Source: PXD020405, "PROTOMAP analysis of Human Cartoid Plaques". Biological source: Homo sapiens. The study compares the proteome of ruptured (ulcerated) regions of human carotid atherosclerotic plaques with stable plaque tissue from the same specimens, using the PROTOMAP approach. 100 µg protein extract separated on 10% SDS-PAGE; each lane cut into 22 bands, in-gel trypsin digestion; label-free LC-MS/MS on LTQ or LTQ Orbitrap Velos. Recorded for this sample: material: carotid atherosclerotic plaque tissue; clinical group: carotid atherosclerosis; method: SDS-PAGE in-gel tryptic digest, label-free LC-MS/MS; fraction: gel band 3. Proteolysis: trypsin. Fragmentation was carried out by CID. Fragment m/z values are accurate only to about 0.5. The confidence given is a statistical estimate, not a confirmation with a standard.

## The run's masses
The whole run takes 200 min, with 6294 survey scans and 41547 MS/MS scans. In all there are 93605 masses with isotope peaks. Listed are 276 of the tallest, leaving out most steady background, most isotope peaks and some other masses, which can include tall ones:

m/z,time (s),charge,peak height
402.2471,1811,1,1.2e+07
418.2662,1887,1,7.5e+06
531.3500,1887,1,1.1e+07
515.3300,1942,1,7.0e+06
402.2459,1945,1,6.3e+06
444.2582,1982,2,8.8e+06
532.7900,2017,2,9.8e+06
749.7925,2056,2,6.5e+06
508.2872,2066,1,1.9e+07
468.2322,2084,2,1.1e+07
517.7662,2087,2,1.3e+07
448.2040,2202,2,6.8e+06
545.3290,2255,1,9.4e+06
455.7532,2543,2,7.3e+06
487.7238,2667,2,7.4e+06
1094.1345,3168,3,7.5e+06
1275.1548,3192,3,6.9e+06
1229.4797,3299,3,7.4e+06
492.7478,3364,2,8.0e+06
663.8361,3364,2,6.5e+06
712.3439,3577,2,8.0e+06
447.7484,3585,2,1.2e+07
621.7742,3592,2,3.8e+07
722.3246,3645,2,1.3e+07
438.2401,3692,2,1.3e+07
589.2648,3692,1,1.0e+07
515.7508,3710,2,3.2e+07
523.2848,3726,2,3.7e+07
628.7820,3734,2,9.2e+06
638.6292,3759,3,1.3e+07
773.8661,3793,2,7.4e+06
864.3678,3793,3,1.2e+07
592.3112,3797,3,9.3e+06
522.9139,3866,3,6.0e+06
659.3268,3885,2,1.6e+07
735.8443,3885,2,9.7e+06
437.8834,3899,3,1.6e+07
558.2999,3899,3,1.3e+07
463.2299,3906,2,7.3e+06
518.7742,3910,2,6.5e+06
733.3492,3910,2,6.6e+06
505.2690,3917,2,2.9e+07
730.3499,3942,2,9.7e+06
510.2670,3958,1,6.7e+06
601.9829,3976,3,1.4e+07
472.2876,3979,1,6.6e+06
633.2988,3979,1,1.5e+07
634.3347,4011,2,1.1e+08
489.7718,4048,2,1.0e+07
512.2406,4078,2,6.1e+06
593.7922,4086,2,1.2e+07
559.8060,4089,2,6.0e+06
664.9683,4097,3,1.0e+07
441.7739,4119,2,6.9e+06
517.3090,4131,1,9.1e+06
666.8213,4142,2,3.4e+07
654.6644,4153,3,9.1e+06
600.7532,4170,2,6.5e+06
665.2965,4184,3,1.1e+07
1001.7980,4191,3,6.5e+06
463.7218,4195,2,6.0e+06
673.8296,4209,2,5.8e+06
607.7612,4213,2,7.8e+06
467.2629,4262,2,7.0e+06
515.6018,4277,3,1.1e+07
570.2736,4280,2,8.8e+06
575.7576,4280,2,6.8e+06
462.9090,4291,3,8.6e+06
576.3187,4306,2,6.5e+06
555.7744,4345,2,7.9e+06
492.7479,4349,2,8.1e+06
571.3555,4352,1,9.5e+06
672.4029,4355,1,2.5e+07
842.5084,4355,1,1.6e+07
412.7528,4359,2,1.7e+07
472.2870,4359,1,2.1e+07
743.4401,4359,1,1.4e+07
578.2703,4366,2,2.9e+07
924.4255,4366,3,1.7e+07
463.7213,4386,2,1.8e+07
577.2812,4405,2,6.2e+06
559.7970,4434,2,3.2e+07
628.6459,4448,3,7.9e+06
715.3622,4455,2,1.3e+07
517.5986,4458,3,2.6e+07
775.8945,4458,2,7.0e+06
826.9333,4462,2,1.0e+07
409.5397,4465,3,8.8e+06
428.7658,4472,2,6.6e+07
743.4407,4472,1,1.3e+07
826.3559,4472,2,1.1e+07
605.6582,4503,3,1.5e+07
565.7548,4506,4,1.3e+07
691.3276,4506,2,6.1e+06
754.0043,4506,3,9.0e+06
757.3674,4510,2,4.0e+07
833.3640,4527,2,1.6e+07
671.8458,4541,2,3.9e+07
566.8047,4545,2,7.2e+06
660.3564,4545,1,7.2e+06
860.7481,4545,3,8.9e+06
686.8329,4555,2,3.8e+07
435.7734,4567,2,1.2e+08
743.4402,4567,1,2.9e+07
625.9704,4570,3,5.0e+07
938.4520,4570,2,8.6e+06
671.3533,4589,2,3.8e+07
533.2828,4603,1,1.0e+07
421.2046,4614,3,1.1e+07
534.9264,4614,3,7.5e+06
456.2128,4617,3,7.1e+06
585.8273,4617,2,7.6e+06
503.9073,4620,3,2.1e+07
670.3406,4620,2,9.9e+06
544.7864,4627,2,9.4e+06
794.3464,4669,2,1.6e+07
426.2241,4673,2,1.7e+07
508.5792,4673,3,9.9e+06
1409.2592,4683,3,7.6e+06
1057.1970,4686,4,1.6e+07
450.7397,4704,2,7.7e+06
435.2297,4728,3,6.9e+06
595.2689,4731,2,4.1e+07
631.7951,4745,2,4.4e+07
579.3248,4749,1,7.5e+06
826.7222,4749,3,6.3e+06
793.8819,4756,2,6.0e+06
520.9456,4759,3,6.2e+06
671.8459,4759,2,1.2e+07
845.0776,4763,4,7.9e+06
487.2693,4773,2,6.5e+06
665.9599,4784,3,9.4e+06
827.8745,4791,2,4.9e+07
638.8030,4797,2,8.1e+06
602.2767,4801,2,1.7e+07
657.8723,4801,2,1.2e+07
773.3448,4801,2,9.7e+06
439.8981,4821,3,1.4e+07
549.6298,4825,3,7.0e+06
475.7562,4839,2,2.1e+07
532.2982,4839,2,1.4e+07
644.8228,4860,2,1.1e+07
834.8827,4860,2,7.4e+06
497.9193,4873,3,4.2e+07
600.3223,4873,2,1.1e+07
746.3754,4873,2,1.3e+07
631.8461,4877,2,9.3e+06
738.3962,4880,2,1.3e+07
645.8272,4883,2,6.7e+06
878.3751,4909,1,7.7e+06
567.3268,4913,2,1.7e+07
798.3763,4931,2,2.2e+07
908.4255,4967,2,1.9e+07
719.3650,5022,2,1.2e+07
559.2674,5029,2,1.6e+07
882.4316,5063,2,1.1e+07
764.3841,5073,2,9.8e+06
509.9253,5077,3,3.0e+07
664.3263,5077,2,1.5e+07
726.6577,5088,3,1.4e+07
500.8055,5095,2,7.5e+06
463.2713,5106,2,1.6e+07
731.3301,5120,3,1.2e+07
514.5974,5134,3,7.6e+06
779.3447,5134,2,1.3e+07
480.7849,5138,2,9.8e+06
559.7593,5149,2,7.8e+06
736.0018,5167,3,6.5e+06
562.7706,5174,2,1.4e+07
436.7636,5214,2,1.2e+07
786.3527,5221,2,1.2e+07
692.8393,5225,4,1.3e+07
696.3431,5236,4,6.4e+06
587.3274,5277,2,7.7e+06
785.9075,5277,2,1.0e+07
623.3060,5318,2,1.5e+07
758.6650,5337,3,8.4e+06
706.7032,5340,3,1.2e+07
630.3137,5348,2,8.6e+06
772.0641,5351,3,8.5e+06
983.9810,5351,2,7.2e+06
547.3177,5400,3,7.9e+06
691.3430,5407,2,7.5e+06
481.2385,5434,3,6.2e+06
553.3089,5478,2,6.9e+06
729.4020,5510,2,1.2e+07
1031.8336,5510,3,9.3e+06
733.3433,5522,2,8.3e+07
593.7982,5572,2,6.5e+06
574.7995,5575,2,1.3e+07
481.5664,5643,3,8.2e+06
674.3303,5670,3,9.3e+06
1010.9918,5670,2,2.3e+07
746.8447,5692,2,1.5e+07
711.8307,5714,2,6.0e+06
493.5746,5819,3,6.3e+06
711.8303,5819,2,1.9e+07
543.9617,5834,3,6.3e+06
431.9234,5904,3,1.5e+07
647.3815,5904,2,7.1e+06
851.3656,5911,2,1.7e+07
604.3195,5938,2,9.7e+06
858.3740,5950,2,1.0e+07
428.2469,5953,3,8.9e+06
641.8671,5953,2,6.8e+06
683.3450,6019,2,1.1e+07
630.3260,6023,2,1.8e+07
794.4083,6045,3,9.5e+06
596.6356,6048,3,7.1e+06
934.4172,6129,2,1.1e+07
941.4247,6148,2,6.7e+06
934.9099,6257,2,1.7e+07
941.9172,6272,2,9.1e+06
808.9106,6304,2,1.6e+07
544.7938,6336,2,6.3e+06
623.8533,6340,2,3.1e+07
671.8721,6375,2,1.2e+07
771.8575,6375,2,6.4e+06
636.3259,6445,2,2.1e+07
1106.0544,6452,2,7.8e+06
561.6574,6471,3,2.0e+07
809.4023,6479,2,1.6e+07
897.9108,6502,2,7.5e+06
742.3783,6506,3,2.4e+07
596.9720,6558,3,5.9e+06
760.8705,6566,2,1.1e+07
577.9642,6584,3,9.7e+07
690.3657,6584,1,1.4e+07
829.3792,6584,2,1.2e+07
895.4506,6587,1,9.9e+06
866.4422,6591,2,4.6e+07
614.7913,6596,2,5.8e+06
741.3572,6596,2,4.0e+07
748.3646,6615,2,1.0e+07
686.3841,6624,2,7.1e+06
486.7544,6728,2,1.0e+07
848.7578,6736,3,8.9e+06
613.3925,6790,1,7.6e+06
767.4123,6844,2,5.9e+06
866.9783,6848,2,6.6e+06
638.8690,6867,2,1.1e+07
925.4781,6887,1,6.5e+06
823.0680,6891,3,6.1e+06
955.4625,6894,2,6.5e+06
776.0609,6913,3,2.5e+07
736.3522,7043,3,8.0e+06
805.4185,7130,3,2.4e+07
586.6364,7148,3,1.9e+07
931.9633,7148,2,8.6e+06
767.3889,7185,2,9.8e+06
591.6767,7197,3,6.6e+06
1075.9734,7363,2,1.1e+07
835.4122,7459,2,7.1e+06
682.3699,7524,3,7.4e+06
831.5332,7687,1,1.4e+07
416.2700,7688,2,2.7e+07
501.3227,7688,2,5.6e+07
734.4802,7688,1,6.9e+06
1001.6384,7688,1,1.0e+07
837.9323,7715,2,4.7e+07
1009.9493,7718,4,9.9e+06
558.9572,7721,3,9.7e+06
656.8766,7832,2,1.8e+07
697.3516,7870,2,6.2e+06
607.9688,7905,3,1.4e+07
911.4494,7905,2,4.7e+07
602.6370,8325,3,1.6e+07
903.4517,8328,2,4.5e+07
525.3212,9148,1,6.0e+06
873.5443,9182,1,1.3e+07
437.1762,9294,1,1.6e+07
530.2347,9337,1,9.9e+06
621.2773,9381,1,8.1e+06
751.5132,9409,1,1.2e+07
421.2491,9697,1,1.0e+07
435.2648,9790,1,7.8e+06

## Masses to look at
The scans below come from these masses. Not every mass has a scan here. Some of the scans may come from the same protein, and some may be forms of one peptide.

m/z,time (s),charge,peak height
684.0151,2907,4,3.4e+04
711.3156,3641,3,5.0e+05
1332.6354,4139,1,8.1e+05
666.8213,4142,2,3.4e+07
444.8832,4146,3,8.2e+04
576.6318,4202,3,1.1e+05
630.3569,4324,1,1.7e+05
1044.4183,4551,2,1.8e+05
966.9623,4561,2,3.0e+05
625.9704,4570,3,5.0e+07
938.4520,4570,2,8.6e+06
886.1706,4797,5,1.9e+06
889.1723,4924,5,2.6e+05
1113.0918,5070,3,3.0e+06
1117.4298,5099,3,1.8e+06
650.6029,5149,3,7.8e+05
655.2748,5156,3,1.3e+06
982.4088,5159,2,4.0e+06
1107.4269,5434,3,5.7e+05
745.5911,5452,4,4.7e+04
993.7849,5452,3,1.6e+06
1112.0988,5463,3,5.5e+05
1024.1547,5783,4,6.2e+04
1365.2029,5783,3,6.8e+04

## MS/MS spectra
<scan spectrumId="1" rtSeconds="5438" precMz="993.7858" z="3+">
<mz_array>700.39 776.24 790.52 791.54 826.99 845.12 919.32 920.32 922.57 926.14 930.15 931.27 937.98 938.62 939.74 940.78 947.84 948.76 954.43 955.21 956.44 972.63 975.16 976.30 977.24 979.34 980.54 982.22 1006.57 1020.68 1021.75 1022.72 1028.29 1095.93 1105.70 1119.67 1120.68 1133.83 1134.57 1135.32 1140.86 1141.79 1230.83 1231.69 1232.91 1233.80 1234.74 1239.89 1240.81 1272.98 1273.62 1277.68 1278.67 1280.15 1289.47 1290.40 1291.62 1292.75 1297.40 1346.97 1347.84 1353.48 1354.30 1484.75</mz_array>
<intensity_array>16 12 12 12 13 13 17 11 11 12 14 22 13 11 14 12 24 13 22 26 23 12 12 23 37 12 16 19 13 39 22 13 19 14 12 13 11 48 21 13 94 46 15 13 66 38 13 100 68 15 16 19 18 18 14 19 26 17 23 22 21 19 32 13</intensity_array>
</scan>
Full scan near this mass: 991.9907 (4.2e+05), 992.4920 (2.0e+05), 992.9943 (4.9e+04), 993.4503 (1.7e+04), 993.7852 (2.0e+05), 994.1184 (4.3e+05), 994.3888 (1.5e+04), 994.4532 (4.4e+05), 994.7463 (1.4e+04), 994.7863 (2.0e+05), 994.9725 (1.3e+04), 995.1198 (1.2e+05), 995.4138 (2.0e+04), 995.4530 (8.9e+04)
What each peak is: none made
Proposed sequence: no confident match

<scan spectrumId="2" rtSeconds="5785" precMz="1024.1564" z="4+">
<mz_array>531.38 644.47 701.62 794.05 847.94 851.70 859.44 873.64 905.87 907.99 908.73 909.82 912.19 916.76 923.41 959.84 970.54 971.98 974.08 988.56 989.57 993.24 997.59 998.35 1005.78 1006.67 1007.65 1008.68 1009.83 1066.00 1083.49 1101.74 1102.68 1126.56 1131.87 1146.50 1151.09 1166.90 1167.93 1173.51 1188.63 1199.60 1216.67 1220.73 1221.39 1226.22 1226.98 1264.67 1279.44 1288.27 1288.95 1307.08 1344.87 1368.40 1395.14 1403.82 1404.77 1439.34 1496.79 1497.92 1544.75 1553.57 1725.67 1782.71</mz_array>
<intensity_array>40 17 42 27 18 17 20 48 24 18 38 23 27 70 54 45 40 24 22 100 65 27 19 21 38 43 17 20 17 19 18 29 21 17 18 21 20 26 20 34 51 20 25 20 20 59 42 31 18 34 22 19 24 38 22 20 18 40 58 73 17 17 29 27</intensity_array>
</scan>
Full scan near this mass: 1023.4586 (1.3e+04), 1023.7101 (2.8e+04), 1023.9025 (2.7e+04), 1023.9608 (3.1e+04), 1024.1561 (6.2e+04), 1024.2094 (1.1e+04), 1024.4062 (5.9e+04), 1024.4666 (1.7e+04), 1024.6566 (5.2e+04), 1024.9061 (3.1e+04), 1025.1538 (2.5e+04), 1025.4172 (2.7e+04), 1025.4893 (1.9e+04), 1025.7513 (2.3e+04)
What each peak is:
y4	531.38
y5	644.47
y6	701.62
y8	873.64
y9	988.56
y10	1101.74
y11	1216.67
y22²⁺	1146.50
b13²⁺	794.05
b14²⁺	851.70
b20²⁺	1166.90
b24²⁺	1368.40
b28²⁺	1553.57
b32²⁺	1725.67
b25-H2O²⁺	1395.14
b28-H2O²⁺	1544.75
y9 M+1	989.57
Proposed sequence: C[+57.0215]DNC[+57.0215]PYNHNPDQADTDNN[+0.9840]GEGDAC[+57.0215]AADIDGDGILNER (confidence 25%); or C[+57.0215]DN[+0.9840]C[+57.0215]PYNHNPDQADTDNNGEGDAC[+57.0215]AADIDGDGILNER (confidence 15%); or C[+57.0215]DNC[+57.0215]PYNHN[+0.9840]PDQADTDNNGEGDAC[+57.0215]AADIDGDGILNER (confidence 15%); or C[+57.0215]DNC[+57.0215]PYN[+0.9840]HNPDQADTDNNGEGDAC[+57.0215]AADIDGDGILNER (confidence 15%)
The site of the modification is ambiguous.

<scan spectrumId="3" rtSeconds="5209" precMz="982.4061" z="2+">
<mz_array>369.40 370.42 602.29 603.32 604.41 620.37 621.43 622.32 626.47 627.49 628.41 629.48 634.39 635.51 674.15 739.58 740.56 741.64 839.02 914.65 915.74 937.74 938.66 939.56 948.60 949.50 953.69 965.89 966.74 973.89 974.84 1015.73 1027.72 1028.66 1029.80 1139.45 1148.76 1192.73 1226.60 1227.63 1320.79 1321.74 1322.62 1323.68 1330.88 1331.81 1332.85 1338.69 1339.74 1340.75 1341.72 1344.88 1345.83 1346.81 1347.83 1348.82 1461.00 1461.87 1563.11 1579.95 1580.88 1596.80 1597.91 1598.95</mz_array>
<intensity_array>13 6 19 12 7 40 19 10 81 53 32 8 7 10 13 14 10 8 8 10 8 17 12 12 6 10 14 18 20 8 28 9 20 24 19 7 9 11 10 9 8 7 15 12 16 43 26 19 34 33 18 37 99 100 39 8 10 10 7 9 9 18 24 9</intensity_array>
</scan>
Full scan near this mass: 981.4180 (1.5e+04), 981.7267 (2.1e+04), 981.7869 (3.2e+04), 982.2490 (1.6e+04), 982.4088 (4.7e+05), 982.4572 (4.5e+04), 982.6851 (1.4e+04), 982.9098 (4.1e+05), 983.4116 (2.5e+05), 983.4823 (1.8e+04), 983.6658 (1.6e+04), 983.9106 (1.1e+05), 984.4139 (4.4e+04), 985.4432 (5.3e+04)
What each peak is:
y3	369.40
y5	626.47
y6	739.58
y8	1027.72
y11	1344.88
b5	620.37
b11	1338.69
b5-H2O	602.29
p-H2O²⁺	973.89
b5 M+1	621.43
Proposed sequence: C[+57.0215]ENTDPGYNC[+71.0371]LPC[+57.0215]PPR (confidence 40%)

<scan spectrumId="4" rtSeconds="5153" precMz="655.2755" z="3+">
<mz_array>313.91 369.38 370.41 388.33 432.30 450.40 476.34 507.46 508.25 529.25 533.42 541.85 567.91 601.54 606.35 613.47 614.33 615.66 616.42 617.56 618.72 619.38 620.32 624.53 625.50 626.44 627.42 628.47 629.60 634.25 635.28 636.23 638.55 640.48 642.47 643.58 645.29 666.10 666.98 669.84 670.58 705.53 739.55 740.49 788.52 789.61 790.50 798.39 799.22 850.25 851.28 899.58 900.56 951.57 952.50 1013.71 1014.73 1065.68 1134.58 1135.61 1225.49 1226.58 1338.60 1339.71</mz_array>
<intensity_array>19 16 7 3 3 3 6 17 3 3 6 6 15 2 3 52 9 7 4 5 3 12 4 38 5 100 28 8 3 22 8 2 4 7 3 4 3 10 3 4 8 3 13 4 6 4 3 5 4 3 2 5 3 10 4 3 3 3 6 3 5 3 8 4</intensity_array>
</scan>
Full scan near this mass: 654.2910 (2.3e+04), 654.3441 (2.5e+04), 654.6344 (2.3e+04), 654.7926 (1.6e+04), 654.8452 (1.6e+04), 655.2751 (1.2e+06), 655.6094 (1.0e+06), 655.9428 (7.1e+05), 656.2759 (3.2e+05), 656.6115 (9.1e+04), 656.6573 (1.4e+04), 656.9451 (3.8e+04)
What each peak is:
y3	369.38
y5	626.44
y5²⁺	313.91
y6	739.55
y7	899.58
y7²⁺	450.40
y8	1013.71
y8²⁺	507.46
y10²⁺	617.56
y11²⁺	666.10
b5	634.25
b7	788.52
b8	951.57
b8²⁺	476.34
b9²⁺	533.42
b10	1225.49
b10²⁺	613.47
b11	1338.60
b13²⁺	798.39
a5	606.35
y5 M+1	627.42
b5 M+1	635.28
y6 M+1	740.49
y7 M+1	900.56
b8 M+1	952.50
y8 M+1	1014.73
b10 M+1	1226.58
b11 M+1	1339.71
Proposed sequence: C[+71.0371]ENTDPGYNC[+57.0215]LPC[+57.0215]PPR (confidence 70%)

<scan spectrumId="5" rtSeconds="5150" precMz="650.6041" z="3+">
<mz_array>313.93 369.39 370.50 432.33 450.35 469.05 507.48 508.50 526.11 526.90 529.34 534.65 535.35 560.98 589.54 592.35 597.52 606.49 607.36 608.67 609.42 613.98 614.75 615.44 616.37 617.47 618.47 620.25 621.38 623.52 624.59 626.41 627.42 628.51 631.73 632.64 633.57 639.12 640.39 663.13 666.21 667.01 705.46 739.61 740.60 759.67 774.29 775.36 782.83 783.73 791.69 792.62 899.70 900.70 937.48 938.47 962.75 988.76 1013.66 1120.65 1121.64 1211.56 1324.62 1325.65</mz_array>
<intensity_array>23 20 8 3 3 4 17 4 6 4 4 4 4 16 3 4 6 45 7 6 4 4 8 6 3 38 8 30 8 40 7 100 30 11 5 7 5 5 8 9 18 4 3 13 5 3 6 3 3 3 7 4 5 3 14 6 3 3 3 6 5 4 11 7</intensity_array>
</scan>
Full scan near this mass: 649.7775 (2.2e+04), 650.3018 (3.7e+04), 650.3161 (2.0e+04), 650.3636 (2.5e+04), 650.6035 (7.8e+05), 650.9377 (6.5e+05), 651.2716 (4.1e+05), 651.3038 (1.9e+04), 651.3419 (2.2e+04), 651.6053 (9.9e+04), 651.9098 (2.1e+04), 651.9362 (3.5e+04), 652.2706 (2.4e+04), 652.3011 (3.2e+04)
What each peak is:
y3	369.39
y4	529.34
y5	626.41
y5²⁺	313.93
y6	739.61
y7²⁺	450.35
y8	1013.66
y8²⁺	507.48
y10²⁺	617.47
y11²⁺	666.21
b5	620.25
b7	774.29
b8	937.48
b10	1211.56
b10²⁺	606.49
b11	1324.62
b11²⁺	663.13
a5	592.35
b5 M+1	621.38
y5 M+1	627.42
y6 M+1	740.60
b7 M+1	775.36
b8 M+1	938.47
b11 M+1	1325.65
Proposed sequence: C[+57.0215]ENTDPGYNC[+57.0215]LPC[+57.0215]PPR (confidence 99%)

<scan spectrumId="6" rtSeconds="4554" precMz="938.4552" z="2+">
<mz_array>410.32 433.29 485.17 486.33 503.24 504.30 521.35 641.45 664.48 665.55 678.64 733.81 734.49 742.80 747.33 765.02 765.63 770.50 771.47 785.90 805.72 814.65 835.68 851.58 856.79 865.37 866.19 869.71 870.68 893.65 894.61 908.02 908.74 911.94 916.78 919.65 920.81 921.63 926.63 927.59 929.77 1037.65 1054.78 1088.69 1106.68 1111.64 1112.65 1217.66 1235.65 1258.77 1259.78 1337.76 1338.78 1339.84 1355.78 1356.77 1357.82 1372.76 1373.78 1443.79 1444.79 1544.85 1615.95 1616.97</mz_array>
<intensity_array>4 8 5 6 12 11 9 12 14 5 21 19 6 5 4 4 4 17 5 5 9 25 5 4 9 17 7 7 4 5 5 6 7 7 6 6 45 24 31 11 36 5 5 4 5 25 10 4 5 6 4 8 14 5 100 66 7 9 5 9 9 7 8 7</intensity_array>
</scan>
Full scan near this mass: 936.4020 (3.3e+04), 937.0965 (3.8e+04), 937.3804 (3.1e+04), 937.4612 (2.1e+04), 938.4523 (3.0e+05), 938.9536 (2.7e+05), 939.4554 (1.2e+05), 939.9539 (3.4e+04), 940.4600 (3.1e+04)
What each peak is:
y4	433.29
y6	641.45
y7	770.50
y9	926.63
y10	1054.78
y11	1111.64
y12	1258.77
y13	1355.78
y13²⁺	678.64
y15²⁺	785.90
y16²⁺	814.65
b5	521.35
b11	1106.68
b12	1235.65
b13	1372.76
b14	1443.79
b15	1544.85
b16	1615.95
y5-H2O	486.33
y8-H2O	851.58
y10-NH3	1037.65
y13-H2O	1337.76
y13-NH3	1338.78
y16-H2O²⁺	805.72
b5-H2O	503.24
b7-H2O	747.33
b11-H2O	1088.69
b12-H2O	1217.66
y17²⁺ or b17²⁺	865.37
p-H2O²⁺	929.77
y7 M+1	771.47
y9 M+1	927.59
y11 M+1	1112.65
y12 M+1	1259.78
y13-NH3 M+1	1339.84
y13 M+1	1356.77
b13 M+1	1373.78
b14 M+1	1444.79
b16 M+1	1616.97
Proposed sequence: FTGSQPFGQGVEHATANK (confidence 99%)

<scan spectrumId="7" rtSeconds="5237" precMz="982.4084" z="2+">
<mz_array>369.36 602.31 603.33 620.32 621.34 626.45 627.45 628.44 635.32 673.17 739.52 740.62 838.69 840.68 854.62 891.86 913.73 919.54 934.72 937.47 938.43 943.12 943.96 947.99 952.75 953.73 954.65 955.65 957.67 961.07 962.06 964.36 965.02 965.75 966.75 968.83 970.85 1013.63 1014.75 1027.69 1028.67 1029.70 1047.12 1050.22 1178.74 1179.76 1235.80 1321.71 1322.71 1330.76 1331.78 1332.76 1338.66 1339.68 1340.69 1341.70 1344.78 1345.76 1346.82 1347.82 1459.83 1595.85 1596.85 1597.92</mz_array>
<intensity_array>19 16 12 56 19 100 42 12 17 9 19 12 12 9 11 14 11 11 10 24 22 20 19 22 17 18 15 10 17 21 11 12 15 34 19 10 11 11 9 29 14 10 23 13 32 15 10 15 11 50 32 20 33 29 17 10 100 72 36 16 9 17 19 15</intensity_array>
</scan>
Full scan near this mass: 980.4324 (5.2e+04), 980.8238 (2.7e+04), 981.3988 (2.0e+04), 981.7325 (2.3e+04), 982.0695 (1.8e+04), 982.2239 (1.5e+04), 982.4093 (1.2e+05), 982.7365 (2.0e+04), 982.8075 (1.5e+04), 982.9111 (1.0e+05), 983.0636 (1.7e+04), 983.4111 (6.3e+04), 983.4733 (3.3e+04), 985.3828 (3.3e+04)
What each peak is:
y3	369.36
y5	626.45
y6	739.52
y8	1027.69
y11	1344.78
y11²⁺	673.17
y12	1459.83
b5	620.32
b8	937.47
b11	1338.66
b13	1595.85
b5-H2O	602.31
b8-H2O	919.54
b5 M+1	621.34
y5 M+1	627.45
y8 M+1	1028.67
b11 M+1	1339.68
y11 M+1	1345.76
b13 M+1	1596.85
Proposed sequence: C[+57.0215]ENTDPGYNC[+71.0371]LPC[+57.0215]PPR (confidence 40%)

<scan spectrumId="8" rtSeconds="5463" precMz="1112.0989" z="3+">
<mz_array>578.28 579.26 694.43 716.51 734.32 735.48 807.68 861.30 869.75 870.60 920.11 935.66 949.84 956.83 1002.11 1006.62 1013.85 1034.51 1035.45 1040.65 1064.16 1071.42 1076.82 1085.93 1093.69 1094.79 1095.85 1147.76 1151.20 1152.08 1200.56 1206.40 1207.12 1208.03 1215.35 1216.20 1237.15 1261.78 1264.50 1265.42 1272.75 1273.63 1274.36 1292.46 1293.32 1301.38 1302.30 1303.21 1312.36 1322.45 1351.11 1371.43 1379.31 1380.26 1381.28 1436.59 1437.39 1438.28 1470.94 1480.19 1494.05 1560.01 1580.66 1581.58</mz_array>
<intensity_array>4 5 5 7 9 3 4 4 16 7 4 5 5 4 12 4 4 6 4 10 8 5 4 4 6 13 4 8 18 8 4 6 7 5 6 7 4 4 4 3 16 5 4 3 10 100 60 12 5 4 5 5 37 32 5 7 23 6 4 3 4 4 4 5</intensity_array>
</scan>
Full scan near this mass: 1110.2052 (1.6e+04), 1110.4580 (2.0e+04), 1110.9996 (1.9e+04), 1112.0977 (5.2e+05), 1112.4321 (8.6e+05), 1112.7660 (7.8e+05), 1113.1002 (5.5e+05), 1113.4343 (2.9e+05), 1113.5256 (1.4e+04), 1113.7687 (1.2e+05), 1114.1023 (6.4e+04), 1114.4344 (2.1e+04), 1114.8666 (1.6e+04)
What each peak is:
y5	579.26
y6	694.43
y8	935.66
y10	1147.76
y11	1261.78
y15²⁺	869.75
y18²⁺	1064.16
y19²⁺	1151.20
y21²⁺	1272.75
y22²⁺	1301.38
y24²⁺	1379.31
y26³⁺	1002.11
b5	578.28
b7	734.32
b10	1034.51
b19²⁺	1094.79
b21²⁺	1200.56
b7 M+1	735.48
b10 M+1	1035.45
Proposed sequence: DTDMDGVGDQC[+71.0371]DNC[+57.0215]PLEHNPDQLDSDSDR (confidence 90%)

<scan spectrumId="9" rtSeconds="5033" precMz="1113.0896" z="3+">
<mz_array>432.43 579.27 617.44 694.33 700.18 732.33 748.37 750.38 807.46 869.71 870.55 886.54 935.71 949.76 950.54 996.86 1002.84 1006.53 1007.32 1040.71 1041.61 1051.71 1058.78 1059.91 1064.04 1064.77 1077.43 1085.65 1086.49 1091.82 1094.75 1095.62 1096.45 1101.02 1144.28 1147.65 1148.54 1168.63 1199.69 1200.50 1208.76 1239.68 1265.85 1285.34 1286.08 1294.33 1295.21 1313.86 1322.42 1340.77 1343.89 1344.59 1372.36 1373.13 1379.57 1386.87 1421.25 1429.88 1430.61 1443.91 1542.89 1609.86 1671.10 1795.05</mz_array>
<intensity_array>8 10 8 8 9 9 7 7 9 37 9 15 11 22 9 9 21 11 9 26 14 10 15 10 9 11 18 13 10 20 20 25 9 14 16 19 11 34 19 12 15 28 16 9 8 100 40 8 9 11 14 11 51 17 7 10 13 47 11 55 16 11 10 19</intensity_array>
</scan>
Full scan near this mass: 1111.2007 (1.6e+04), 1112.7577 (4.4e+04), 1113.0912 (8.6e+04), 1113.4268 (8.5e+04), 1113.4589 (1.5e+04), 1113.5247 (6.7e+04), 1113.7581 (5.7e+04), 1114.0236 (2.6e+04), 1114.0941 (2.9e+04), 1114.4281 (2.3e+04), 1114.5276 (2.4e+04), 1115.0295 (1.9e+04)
Against scan 8, the neutral mass is about 2.97 Da heavier. Shared peaks include that scan's y5, y6, y10 and y15²⁺.
What each peak is:
y5	579.27
y6	694.33
y10	1147.65
y15²⁺	869.71
y16²⁺	949.76
y18²⁺	1064.77
y20²⁺	1208.76
y22²⁺	1294.33
y23²⁺	1343.89
y24²⁺	1372.36
y25²⁺	1429.88
y26³⁺	1002.84
b7	750.38
b23²⁺	1322.42
y20-H2O²⁺	1199.69
b7-H2O	732.33
y7 or b8	807.46
b20²⁺ or y19²⁺	1144.28
y21²⁺ or b22²⁺	1265.85
y10 M+1	1148.54
Proposed sequence: DTDM[+15.9949]DGVGDQC[+57.0215]DNC[+57.0215]PLEHN[+0.9840]PDQLDSDSDR (confidence 55%); or DTDM[+15.9949]DGVGDQC[+57.0215]DNC[+57.0215]PLEHNPDQ[+0.9840]LDSDSDR (confidence 20%); or DTDM[+15.9949]DGVGDQ[+0.9840]C[+57.0215]DNC[+57.0215]PLEHNPDQLDSDSDR (confidence 10%); or DTDM[+15.9949]DGVGDQC[+57.0215]DN[+0.9840]C[+57.0215]PLEHNPDQLDSDSDR (confidence 5%)
The site of the modification is ambiguous.

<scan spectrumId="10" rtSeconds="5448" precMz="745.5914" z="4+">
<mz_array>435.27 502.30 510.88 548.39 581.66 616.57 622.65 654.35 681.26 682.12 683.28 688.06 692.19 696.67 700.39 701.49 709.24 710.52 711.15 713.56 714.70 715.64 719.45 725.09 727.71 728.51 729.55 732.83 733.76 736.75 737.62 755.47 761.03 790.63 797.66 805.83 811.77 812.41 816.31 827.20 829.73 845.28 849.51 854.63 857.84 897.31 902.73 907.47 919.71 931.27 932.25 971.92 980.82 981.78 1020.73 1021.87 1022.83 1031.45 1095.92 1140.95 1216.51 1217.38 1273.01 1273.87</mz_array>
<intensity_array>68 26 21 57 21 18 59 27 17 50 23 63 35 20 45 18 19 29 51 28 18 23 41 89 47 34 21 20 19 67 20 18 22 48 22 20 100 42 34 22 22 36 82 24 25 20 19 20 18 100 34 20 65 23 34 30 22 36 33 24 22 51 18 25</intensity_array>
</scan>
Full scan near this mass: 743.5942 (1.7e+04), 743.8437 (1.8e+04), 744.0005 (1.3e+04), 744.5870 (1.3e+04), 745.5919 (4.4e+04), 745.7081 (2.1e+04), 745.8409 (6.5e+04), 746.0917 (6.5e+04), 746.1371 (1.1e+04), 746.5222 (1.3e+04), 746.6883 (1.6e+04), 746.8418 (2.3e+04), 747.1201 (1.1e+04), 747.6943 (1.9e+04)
What each peak is:
y3	435.27
y4	548.39
y6	790.63
y8	1020.73
y8²⁺	510.88
y20²⁺	1140.95
y20³⁺	761.03
b4	502.30
b6	700.39
b13²⁺	715.64
b15²⁺	845.28
b17²⁺	931.27
b18²⁺	980.82
b19²⁺	1031.45
b20²⁺	1095.92
b8-H2O	907.47
b6 M+1	701.49
Proposed sequence: LC[+57.0215]NNPTPQFGGKDC[+57.0215]VGDVTENQIC[+71.0371]NK (confidence 70%)

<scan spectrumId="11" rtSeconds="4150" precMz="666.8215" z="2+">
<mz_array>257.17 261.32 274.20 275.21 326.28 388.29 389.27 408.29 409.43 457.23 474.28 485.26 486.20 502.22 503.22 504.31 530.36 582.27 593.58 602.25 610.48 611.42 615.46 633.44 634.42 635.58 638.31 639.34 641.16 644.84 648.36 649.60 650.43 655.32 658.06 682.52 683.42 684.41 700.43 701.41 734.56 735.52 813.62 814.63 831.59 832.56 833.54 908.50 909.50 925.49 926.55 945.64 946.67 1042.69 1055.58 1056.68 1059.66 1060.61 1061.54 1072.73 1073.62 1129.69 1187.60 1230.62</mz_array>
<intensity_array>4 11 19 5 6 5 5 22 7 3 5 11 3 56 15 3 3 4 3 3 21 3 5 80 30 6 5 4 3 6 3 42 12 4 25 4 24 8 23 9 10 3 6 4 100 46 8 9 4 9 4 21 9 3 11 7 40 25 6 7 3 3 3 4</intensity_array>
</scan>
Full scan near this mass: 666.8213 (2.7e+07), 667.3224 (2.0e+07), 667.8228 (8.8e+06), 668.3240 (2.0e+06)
What each peak is:
y3	261.32
y4	408.29
y6	633.44
y7	734.56
y8	831.59
y9	945.64
y10	1059.66
y10²⁺	530.36
y11²⁺	610.48
b2	274.20
b3	388.29
b4	502.22
b6	700.43
b8	925.49
b9	1072.73
b10	1129.69
y6-H2O	615.46
y8-H2O	813.62
y10-NH3	1042.69
b4-NH3	485.26
b5-NH3	582.27
b6-H2O	682.52
b6-NH3	683.42
b8-NH3	908.50
b9-NH3	1055.58
a4	474.28
p-H2O²⁺	658.06
y4 M+1	409.43
b4-NH3 M+1	486.20
b4 M+1	503.22
y6 M+1	634.42
b6-NH3 M+1	684.41
b6 M+1	701.41
y7 M+1	735.52
y8-H2O M+1	814.63
y8 M+1	832.56
b8-NH3 M+1	909.50
b8 M+1	926.55
y9 M+1	946.67
b9-NH3 M+1	1056.68
y10 M+1	1060.61
b9 M+1	1073.62
Proposed sequence: LC[+57.0215]NNPTPQFGGK (confidence 99%)

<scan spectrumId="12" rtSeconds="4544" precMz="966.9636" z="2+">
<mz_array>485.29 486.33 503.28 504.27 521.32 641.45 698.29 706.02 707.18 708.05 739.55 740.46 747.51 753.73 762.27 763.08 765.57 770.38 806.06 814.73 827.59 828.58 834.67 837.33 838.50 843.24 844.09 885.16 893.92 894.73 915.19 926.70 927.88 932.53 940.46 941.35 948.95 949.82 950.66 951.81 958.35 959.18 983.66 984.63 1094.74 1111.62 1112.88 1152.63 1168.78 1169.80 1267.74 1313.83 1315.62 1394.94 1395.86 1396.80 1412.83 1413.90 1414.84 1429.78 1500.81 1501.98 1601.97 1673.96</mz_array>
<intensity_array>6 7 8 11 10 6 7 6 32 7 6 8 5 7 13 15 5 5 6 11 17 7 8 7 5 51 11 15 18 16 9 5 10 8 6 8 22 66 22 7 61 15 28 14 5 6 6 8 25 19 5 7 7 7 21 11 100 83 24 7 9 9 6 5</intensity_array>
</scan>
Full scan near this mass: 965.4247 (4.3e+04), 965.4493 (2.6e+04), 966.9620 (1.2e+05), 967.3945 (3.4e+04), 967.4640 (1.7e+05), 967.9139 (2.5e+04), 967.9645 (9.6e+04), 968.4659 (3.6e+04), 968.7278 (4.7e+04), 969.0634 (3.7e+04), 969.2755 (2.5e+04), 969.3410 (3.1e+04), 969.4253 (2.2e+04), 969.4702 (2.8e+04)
What each peak is:
y7	827.59
y8	926.70
y9	983.66
y10	1111.62
y11	1168.78
y13	1412.83
y13²⁺	707.18
y15²⁺	814.73
y16²⁺	843.24
b5	521.32
b7	765.57
b13	1429.78
b14	1500.81
b15	1601.97
y5-H2O	486.33
y10-NH3	1094.74
y13-H2O	1394.94
y13-NH3	1395.86
y14-H2O²⁺	762.27
b5-H2O	503.28
b5-NH3	504.27
b7-H2O	747.51
b9-H2O	932.53
y17²⁺ or b17²⁺	893.92
p-H2O²⁺	958.35
y7 M+1	828.58
y9 M+1	984.63
y11 M+1	1169.80
y13-NH3 M+1	1396.80
y13 M+1	1413.90
b14 M+1	1501.98
Proposed sequence: FTGSQPFGQGVEH[+57.0215]ATANK (confidence 40%); or FTGSQPFGQGVE[+57.0215]HATANK (confidence 30%)
The site of the modification is ambiguous.

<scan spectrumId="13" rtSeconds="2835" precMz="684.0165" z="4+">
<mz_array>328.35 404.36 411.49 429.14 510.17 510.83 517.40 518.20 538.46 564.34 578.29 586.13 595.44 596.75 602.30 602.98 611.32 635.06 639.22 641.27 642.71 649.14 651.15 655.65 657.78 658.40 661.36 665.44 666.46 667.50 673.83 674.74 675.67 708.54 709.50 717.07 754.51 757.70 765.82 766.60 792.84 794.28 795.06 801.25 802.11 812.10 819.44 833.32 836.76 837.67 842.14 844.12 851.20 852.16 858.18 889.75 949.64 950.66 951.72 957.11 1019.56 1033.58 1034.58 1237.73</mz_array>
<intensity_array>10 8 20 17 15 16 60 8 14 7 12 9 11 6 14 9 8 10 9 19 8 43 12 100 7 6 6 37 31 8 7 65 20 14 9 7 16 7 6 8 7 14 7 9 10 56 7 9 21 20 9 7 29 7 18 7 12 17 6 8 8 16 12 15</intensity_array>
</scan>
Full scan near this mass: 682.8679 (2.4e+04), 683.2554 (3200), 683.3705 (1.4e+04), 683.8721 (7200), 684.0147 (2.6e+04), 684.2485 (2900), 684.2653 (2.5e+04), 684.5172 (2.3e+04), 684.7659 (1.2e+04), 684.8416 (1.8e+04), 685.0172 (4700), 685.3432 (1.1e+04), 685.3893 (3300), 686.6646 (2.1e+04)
What each peak is:
y4	578.29
y8	1033.58
y8²⁺	517.40
y10²⁺	602.30
y12²⁺	717.07
y15²⁺	889.75
y16³⁺	639.22
y19³⁺	754.51
y20³⁺	792.84
y21³⁺	812.10
b8	819.44
b12²⁺	651.15
b15²⁺	794.28
b16²⁺	851.20
b18²⁺	957.11
b8-H2O	801.25
b13²⁺ or y12-NH3²⁺	708.54
y8 M+1	1034.58
Proposed sequence: DGKGDAC[+57.0215]DHDDDNDGIPDDKD[+14.0157]NC[+57.0215]R (confidence 25%); or DGKGDAC[+57.0215]DHDDDNDGIPDD[+14.0157]KDNC[+57.0215]R (confidence 25%); or DGKGDAC[+57.0215]DHDDDNDGIPD[+14.0157]DKDNC[+57.0215]R (confidence 20%); or DGKGDAC[+57.0215]DHDDDNDGIPDDK[+14.0157]DNC[+57.0215]R (confidence 10%)
The site of the modification is ambiguous.

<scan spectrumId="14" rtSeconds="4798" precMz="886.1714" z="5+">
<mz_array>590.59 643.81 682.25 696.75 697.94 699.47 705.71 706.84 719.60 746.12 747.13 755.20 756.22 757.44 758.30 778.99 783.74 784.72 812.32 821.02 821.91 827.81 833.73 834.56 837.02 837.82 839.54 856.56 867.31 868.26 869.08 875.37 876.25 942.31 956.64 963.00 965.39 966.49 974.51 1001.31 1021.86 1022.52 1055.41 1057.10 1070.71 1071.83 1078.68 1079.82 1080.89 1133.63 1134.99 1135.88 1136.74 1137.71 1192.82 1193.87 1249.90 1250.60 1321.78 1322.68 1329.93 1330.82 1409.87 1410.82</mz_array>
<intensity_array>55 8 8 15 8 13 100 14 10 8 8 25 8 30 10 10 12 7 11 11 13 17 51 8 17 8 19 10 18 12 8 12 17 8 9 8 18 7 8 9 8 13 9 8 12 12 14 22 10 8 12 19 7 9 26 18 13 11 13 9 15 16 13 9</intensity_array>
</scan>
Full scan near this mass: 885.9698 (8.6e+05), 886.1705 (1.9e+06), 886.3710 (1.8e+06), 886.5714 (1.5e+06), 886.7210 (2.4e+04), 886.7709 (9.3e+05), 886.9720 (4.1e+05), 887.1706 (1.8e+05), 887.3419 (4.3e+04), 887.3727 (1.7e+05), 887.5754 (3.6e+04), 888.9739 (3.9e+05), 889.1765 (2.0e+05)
What each peak is:
y6	699.47
y13²⁺	705.71
y15²⁺	837.02
y19²⁺	1079.82
y22²⁺	1250.60
b19²⁺	1078.68
b20²⁺	1134.99
b9-NH3	1001.31
Proposed sequence: IGDTC[+57.0215]DNNQDIDEDGHQNNLDNC[+57.0215]PYVPN[+0.9840]ANQADHDKDGK (confidence 25%); or IGDTC[+57.0215]DNNQDIDEDGHQNNLDNC[+57.0215]PYVPNAN[+0.9840]QADHDKDGK (confidence 25%); or IGDTC[+57.0215]DNNQDIDEDGHQNNLDN[+0.9840]C[+57.0215]PYVPNANQADHDKDGK (confidence 10%); or IGDTC[+57.0215]DNNQDIDEDGHQNNLDNC[+57.0215]PYVPNANQADHDKDGK isolated at M+1 (confidence 10%)

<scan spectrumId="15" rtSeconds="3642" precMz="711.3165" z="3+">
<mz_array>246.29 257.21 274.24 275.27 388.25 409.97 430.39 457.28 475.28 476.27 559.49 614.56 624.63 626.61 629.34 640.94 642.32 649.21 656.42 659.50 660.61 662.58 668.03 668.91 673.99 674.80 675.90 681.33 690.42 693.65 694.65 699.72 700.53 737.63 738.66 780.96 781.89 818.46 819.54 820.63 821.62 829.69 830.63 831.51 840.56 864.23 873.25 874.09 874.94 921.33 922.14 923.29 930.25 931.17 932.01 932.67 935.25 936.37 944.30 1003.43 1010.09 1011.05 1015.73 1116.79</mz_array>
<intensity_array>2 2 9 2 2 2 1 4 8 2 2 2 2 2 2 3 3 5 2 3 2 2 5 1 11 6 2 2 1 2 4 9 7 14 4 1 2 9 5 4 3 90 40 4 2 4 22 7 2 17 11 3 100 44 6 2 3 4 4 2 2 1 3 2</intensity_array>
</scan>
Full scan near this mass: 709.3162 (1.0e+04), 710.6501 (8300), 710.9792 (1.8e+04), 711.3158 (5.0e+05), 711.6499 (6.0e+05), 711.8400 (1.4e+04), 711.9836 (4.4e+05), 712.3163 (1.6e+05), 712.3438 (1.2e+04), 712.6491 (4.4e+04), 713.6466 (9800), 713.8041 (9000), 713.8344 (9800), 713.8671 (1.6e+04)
What each peak is:
y7	818.46
y13²⁺	737.63
y15²⁺	829.69
y16²⁺	873.25
y17²⁺	930.25
y18³⁺	673.99
b2	274.24
b3	388.25
b4	475.28
b6	659.50
b4-H2O	457.28
b6-NH3	642.32
y17-H2O²⁺ or y17-NH3²⁺	921.33
b4 M+1	476.27
y7 M+1	819.54
Proposed sequence: LC[+57.0215]NSPSPQMNGKPC[+57.0215]EGEAR (confidence 99%)

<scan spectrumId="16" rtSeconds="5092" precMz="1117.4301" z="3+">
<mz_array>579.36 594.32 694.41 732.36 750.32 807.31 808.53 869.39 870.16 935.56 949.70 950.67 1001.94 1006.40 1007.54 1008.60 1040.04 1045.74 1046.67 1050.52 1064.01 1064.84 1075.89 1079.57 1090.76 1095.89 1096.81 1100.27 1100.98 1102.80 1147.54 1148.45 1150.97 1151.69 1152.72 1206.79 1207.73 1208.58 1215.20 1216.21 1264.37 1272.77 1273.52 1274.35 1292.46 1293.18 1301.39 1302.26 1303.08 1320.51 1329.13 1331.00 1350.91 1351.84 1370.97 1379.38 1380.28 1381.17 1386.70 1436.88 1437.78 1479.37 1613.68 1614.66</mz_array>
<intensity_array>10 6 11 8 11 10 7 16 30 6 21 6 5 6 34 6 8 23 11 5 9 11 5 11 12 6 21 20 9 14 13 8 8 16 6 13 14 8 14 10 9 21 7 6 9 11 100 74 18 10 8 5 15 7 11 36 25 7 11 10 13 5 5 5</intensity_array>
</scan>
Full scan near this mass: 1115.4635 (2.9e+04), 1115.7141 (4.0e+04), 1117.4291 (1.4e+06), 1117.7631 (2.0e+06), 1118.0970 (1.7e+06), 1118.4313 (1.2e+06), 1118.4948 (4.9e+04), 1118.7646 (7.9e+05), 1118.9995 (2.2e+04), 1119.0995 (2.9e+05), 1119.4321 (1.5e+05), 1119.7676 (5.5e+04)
What each peak is: none made
Proposed sequence: none found

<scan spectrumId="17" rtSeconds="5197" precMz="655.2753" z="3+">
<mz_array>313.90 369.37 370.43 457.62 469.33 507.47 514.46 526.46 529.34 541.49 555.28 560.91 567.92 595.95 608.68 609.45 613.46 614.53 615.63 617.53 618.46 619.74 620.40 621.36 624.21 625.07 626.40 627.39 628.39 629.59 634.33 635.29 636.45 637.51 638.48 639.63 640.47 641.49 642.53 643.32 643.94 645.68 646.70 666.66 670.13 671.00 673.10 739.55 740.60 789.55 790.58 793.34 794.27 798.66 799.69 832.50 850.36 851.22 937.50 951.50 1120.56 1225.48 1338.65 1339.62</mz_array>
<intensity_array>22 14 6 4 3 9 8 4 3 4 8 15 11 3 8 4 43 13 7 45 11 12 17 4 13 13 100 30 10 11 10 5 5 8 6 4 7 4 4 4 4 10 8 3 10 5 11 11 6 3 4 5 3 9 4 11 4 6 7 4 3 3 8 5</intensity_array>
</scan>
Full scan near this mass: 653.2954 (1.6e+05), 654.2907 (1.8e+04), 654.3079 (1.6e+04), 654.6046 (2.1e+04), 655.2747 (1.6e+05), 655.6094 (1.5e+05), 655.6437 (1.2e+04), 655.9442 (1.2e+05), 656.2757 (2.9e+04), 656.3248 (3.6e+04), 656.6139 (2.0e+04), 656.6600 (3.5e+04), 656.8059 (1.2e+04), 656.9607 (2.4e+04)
Compared with scan 5, this peptide measures about 14.01 Da heavier. Shared peaks include scan 5's b5, b8, y3, y4, y5, y5²⁺ and y6. Moved by the same mass, divided by the ion's charge: scan 5's b10 to 1225.48, b10²⁺ to 613.46, b11 to 1338.65, b11²⁺ to 670.13, y8²⁺ to 514.46.
What each peak is:
y3	369.37
y4	529.34
y5	626.40
y5²⁺	313.90
y6	739.55
y8²⁺	514.46
y9²⁺	595.95
y10²⁺	624.21
y11²⁺	673.10
b5	620.40
b8	937.50
b8²⁺	469.33
b9²⁺	526.46
b10	1225.48
b10²⁺	613.46
b11	1338.65
b11²⁺	670.13
b13²⁺	798.66
b13-H2O²⁺	789.55
b5 M+1	621.36
y5 M+1	627.39
y6 M+1	740.60
b11 M+1	1339.62
Proposed sequence: C[+57.0215]ENTDPGYNC[+71.0371]LPC[+57.0215]PPR (confidence 90%)

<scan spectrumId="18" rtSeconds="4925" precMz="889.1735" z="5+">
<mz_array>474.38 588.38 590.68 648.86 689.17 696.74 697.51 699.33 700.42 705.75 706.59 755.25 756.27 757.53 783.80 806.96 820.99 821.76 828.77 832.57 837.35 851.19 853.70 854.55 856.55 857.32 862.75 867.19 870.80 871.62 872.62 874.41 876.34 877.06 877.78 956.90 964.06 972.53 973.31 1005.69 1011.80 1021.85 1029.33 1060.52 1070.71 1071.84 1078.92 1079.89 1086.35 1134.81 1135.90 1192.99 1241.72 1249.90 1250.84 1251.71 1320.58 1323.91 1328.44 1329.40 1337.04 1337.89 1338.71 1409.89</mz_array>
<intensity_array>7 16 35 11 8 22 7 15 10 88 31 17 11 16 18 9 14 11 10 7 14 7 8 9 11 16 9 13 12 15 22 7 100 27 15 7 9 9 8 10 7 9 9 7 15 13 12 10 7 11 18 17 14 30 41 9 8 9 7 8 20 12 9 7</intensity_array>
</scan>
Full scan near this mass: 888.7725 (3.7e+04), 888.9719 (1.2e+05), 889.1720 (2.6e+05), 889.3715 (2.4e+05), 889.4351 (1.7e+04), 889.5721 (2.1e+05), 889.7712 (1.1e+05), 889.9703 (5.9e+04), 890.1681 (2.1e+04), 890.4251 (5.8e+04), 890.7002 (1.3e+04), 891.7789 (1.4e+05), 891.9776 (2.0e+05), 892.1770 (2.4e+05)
What each peak is: none made
Proposed sequence: unidentified

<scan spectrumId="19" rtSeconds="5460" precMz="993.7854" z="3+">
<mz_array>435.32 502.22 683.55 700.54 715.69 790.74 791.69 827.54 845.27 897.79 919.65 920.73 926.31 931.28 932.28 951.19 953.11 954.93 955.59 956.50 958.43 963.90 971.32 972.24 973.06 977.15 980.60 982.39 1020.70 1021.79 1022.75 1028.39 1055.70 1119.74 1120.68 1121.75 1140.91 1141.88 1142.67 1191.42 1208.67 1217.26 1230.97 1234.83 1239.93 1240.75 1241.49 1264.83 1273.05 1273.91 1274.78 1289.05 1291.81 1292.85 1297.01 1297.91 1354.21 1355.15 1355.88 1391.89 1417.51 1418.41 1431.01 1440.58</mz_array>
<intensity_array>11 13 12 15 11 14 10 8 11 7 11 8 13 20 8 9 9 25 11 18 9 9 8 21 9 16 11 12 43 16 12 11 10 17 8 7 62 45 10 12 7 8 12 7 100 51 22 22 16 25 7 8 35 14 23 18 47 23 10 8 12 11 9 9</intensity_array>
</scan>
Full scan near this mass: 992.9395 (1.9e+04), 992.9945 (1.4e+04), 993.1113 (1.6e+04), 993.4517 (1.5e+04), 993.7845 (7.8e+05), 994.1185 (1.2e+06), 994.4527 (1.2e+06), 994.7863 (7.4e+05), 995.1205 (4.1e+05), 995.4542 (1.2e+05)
What each peak is:
y3	435.32
y7	919.65
y8	1020.70
y9	1119.74
y10	1234.83
y11	1291.81
y15²⁺	897.79
y16²⁺	926.31
y18²⁺	1028.39
y20²⁺	1140.91
y21²⁺	1191.42
y22²⁺	1239.93
y23²⁺	1297.01
y25³⁺	956.50
b6	700.54
b13²⁺	715.69
b15²⁺	845.27
b17²⁺	931.28
b18²⁺	980.60
b25²⁺	1417.51
y7 M+1	920.73
y8 M+1	1021.79
y9 M+1	1120.68
y11 M+1	1292.85
Proposed sequence: LC[+57.0215]NNPTPQFGGKDC[+57.0215]VGDVTENQIC[+71.0371]NK (confidence 70%)

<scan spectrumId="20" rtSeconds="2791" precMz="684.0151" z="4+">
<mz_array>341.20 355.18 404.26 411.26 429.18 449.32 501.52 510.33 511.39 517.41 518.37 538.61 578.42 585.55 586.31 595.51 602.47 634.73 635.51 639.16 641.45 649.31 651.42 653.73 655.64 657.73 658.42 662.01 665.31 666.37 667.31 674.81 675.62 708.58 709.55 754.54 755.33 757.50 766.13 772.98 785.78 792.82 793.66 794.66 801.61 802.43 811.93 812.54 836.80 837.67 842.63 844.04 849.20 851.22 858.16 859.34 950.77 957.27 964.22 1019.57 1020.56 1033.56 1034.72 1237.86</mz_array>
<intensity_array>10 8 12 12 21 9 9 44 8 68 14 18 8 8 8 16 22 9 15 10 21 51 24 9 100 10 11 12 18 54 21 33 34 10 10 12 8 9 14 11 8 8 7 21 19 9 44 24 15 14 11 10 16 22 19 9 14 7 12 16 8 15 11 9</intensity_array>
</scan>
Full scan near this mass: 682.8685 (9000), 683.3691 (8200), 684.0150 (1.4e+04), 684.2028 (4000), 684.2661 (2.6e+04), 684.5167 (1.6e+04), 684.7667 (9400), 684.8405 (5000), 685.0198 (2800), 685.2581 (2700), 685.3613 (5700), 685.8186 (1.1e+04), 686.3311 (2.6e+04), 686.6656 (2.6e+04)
What each peak is: none made
Proposed sequence: no peptide assigned

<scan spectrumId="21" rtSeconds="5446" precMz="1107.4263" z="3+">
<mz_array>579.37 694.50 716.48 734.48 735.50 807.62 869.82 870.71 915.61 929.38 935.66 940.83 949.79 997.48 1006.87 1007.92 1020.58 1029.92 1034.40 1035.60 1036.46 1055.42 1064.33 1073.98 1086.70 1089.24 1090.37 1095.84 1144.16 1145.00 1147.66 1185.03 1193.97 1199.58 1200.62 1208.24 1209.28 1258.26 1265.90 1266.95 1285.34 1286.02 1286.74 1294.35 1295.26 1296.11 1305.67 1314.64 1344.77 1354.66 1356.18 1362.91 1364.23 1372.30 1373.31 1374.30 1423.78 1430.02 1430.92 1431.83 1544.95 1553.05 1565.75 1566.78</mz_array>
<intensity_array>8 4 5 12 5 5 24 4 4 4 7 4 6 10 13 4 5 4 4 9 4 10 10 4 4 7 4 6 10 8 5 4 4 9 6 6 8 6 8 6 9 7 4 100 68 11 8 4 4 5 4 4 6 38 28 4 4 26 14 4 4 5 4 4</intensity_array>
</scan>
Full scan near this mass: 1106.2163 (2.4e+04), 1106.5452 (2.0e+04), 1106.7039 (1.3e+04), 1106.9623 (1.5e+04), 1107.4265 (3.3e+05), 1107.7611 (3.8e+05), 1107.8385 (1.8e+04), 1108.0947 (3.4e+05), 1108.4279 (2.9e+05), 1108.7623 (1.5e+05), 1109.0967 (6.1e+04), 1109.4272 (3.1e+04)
Compared with scan 8, the neutral mass is about 14.02 Da lighter. Recurring here: scan 8's b7, b10, y5, y6, y8, y10, y15²⁺ and y18²⁺. Shifted by that mass, divided by the ion's charge: scan 8's y19²⁺ to 1144.16, y21²⁺ to 1265.90, y22²⁺ to 1294.35, y24²⁺ to 1372.30.
What each peak is:
y5	579.37
y6	694.50
y7	807.62
y8	935.66
y10	1147.66
y15²⁺	869.82
y16²⁺	949.79
y17²⁺	1006.87
y18²⁺	1064.33
y19²⁺	1144.16
y20²⁺	1208.24
y21²⁺	1265.90
y22²⁺	1294.35
y24²⁺	1372.30
y25²⁺	1430.02
y27²⁺	1553.05
y27³⁺	1035.60
b7	734.48
b10	1034.40
b13	1423.78
y22-H2O²⁺	1285.34
b7-H2O	716.48
y26³⁺ or y17-H2O²⁺	997.48
y18-H2O²⁺ or y18-NH3²⁺	1055.42
b7 M+1	735.50
Proposed sequence: DTDMDGVGDQC[+57.0215]DNC[+57.0215]PLEHNPDQLDSDSDR (confidence 99%)

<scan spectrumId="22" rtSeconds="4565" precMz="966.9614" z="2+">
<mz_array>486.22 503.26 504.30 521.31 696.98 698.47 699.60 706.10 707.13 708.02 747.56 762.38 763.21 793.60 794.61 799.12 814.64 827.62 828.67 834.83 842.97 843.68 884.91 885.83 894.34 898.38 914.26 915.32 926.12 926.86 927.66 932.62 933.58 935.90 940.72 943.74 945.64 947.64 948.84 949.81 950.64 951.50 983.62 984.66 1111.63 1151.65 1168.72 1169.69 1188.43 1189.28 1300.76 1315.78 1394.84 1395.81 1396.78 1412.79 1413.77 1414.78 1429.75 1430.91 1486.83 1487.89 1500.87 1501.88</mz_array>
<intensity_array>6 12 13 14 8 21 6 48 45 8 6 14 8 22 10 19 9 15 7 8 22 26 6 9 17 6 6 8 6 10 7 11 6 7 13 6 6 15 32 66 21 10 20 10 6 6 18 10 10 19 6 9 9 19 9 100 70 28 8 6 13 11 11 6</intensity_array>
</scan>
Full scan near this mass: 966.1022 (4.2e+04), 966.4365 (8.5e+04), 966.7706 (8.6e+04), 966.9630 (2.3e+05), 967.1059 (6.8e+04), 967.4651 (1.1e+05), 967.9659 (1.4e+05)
Compared with scan 6, the neutral mass is about 57.01 Da heavier. Recurring here: that scan's b5. Moved by the same mass: scan 6's b13 to 1429.75, b14 to 1500.87, y6 to 698.47, y7 to 827.62, y9 to 983.62.
What each peak is:
y6	698.47
y7	827.62
y9	983.62
y10	1111.63
y11	1168.72
y12	1315.78
y13	1412.79
y15²⁺	814.64
y16²⁺	842.97
b5	521.31
b13	1429.75
b14	1500.87
y11-NH3	1151.65
y13-NH3	1395.81
b5-H2O	503.26
b7-H2O	747.56
b9-H2O	932.62
b5-NH3 or y5	504.30
y6 M+1	699.60
y7 M+1	828.67
y9 M+1	984.66
y11 M+1	1169.69
y13-NH3 M+1	1396.78
y13 M+1	1413.77
b13 M+1	1430.91
b14 M+1	1501.88
Proposed sequence: FTGSQPFGQGVEH[+57.0215]ATANK (confidence 70%); or FTGSQPFGQGVE[+57.0215]HATANK (confidence 5%)
The site of the modification is ambiguous.

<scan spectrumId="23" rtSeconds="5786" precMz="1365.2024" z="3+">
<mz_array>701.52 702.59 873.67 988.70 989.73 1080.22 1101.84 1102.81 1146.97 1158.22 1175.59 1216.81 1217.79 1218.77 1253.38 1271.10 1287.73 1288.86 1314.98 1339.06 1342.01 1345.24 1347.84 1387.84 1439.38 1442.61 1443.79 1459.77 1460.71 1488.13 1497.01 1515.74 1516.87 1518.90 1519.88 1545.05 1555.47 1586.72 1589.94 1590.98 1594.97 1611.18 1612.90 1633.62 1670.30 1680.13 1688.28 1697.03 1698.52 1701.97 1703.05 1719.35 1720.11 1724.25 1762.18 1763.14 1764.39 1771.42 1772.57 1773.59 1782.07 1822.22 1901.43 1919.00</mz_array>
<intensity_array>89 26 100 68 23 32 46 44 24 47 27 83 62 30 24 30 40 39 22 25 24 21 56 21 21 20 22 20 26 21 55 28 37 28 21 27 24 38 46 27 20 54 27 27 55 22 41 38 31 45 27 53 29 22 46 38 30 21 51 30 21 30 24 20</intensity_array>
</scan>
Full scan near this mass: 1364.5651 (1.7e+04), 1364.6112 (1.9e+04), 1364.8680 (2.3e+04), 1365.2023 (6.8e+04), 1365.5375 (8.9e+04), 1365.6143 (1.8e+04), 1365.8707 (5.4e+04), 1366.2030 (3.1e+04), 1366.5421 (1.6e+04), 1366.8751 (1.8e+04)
What each peak is:
y6	701.52
y8	873.67
y9	988.70
y10	1101.84
y11	1216.81
y12	1287.73
y14	1518.90
y15	1589.94
y17	1762.18
y22²⁺	1146.97
y32²⁺	1724.25
b9	1175.59
b11	1387.84
b12	1515.74
b13	1586.72
b14	1701.97
b22²⁺	1253.38
b27²⁺	1497.01
b29²⁺	1611.18
y26-H2O²⁺	1345.24
b20-H2O²⁺	1158.22
b27-H2O²⁺	1488.13
b28-H2O²⁺	1545.05
y6 M+1	702.59
y9 M+1	989.73
y11 M+1	1217.79
y14 M+1	1519.88
y15 M+1	1590.98
b14 M+1	1703.05
y17 M+1	1763.14
Proposed sequence: C[+57.0215]DNC[+57.0215]PYNHNPDQADTDNN[+0.9840]GEGDAC[+57.0215]AADIDGDGILNER (confidence 60%); or C[+57.0215]DNC[+57.0215]PYNHNPDQADTDN[+0.9840]NGEGDAC[+57.0215]AADIDGDGILNER (confidence 10%); or C[+57.0215]DNC[+57.0215]PYN[+0.9840]HNPDQADTDNNGEGDAC[+57.0215]AADIDGDGILNER (confidence 5%)
The site of the modification is ambiguous.

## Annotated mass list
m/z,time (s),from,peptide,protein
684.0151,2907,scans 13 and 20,DGKGDAC[+57.0215]DHDDDNDGIPDDKD[+14.0157]NC[+57.0215]R (site uncertain),THBS1
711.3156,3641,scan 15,LC[+57.0215]NSPSPQMNGKPC[+57.0215]EGEAR,THBS1
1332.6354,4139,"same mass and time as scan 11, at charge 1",LC[+57.0215]NNPTPQFGGK,THBS1
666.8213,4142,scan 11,LC[+57.0215]NNPTPQFGGK,THBS1
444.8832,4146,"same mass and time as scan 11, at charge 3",LC[+57.0215]NNPTPQFGGK,THBS1
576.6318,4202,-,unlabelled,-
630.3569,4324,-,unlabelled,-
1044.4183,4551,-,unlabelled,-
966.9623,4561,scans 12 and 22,FTGSQPFGQGVEH[+57.0215]ATANK (uncertain),"THBS1, if the peptide is right"
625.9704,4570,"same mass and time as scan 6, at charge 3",FTGSQPFGQGVEHATANK,THBS1
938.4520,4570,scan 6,FTGSQPFGQGVEHATANK,THBS1
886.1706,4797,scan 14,IGDTC[+57.0215]DNNQDIDEDGHQNNLDNC[+57.0215]PYVPN[+0.9840]ANQADHDKDGK (only a guess),"THBS1, if the peptide is right"
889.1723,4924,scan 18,unlabelled,-
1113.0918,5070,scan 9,DTDM[+15.9949]DGVGDQC[+57.0215]DNC[+57.0215]PLEHN[+0.9840]PDQLDSDSDR (site uncertain),THBS1
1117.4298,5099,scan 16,unlabelled,-
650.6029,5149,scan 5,C[+57.0215]ENTDPGYNC[+57.0215]LPC[+57.0215]PPR,THBS1
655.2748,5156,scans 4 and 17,C[+57.0215]ENTDPGYNC[+71.0371]LPC[+57.0215]PPR,THBS1
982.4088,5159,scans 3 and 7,C[+57.0215]ENTDPGYNC[+71.0371]LPC[+57.0215]PPR (only a guess),"THBS1, if the peptide is right"
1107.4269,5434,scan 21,DTDMDGVGDQC[+57.0215]DNC[+57.0215]PLEHNPDQLDSDSDR,THBS1
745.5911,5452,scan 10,LC[+57.0215]NNPTPQFGGKDC[+57.0215]VGDVTENQIC[+71.0371]NK (uncertain),"THBS1, if the peptide is right"
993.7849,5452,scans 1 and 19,LC[+57.0215]NNPTPQFGGKDC[+57.0215]VGDVTENQIC[+71.0371]NK (uncertain),"THBS1, if the peptide is right"
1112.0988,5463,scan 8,DTDMDGVGDQC[+71.0371]DNC[+57.0215]PLEHNPDQLDSDSDR,THBS1
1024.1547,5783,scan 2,C[+57.0215]DNC[+57.0215]PYNHNPDQADTDNN[+0.9840]GEGDAC[+57.0215]AADIDGDGILNER (only a guess),"THBS1, if the peptide is right"
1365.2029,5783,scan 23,C[+57.0215]DNC[+57.0215]PYNHNPDQADTDNN[+0.9840]GEGDAC[+57.0215]AADIDGDGILNER (uncertain),"THBS1, if the peptide is right"

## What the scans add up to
- Scans 5, 6, 8, 9, 11, 13, 15, 17 and 21: 6 peptides of Thrombospondin-1 (THBS1, P07996). These scans cover residues 461-479, 518-529, 608-641, 823-851 and 888-911 of its 1170 residues. Scans 2, 3, 4, 7, 10, 12, 14, 19, 22 and 23 may belong here too.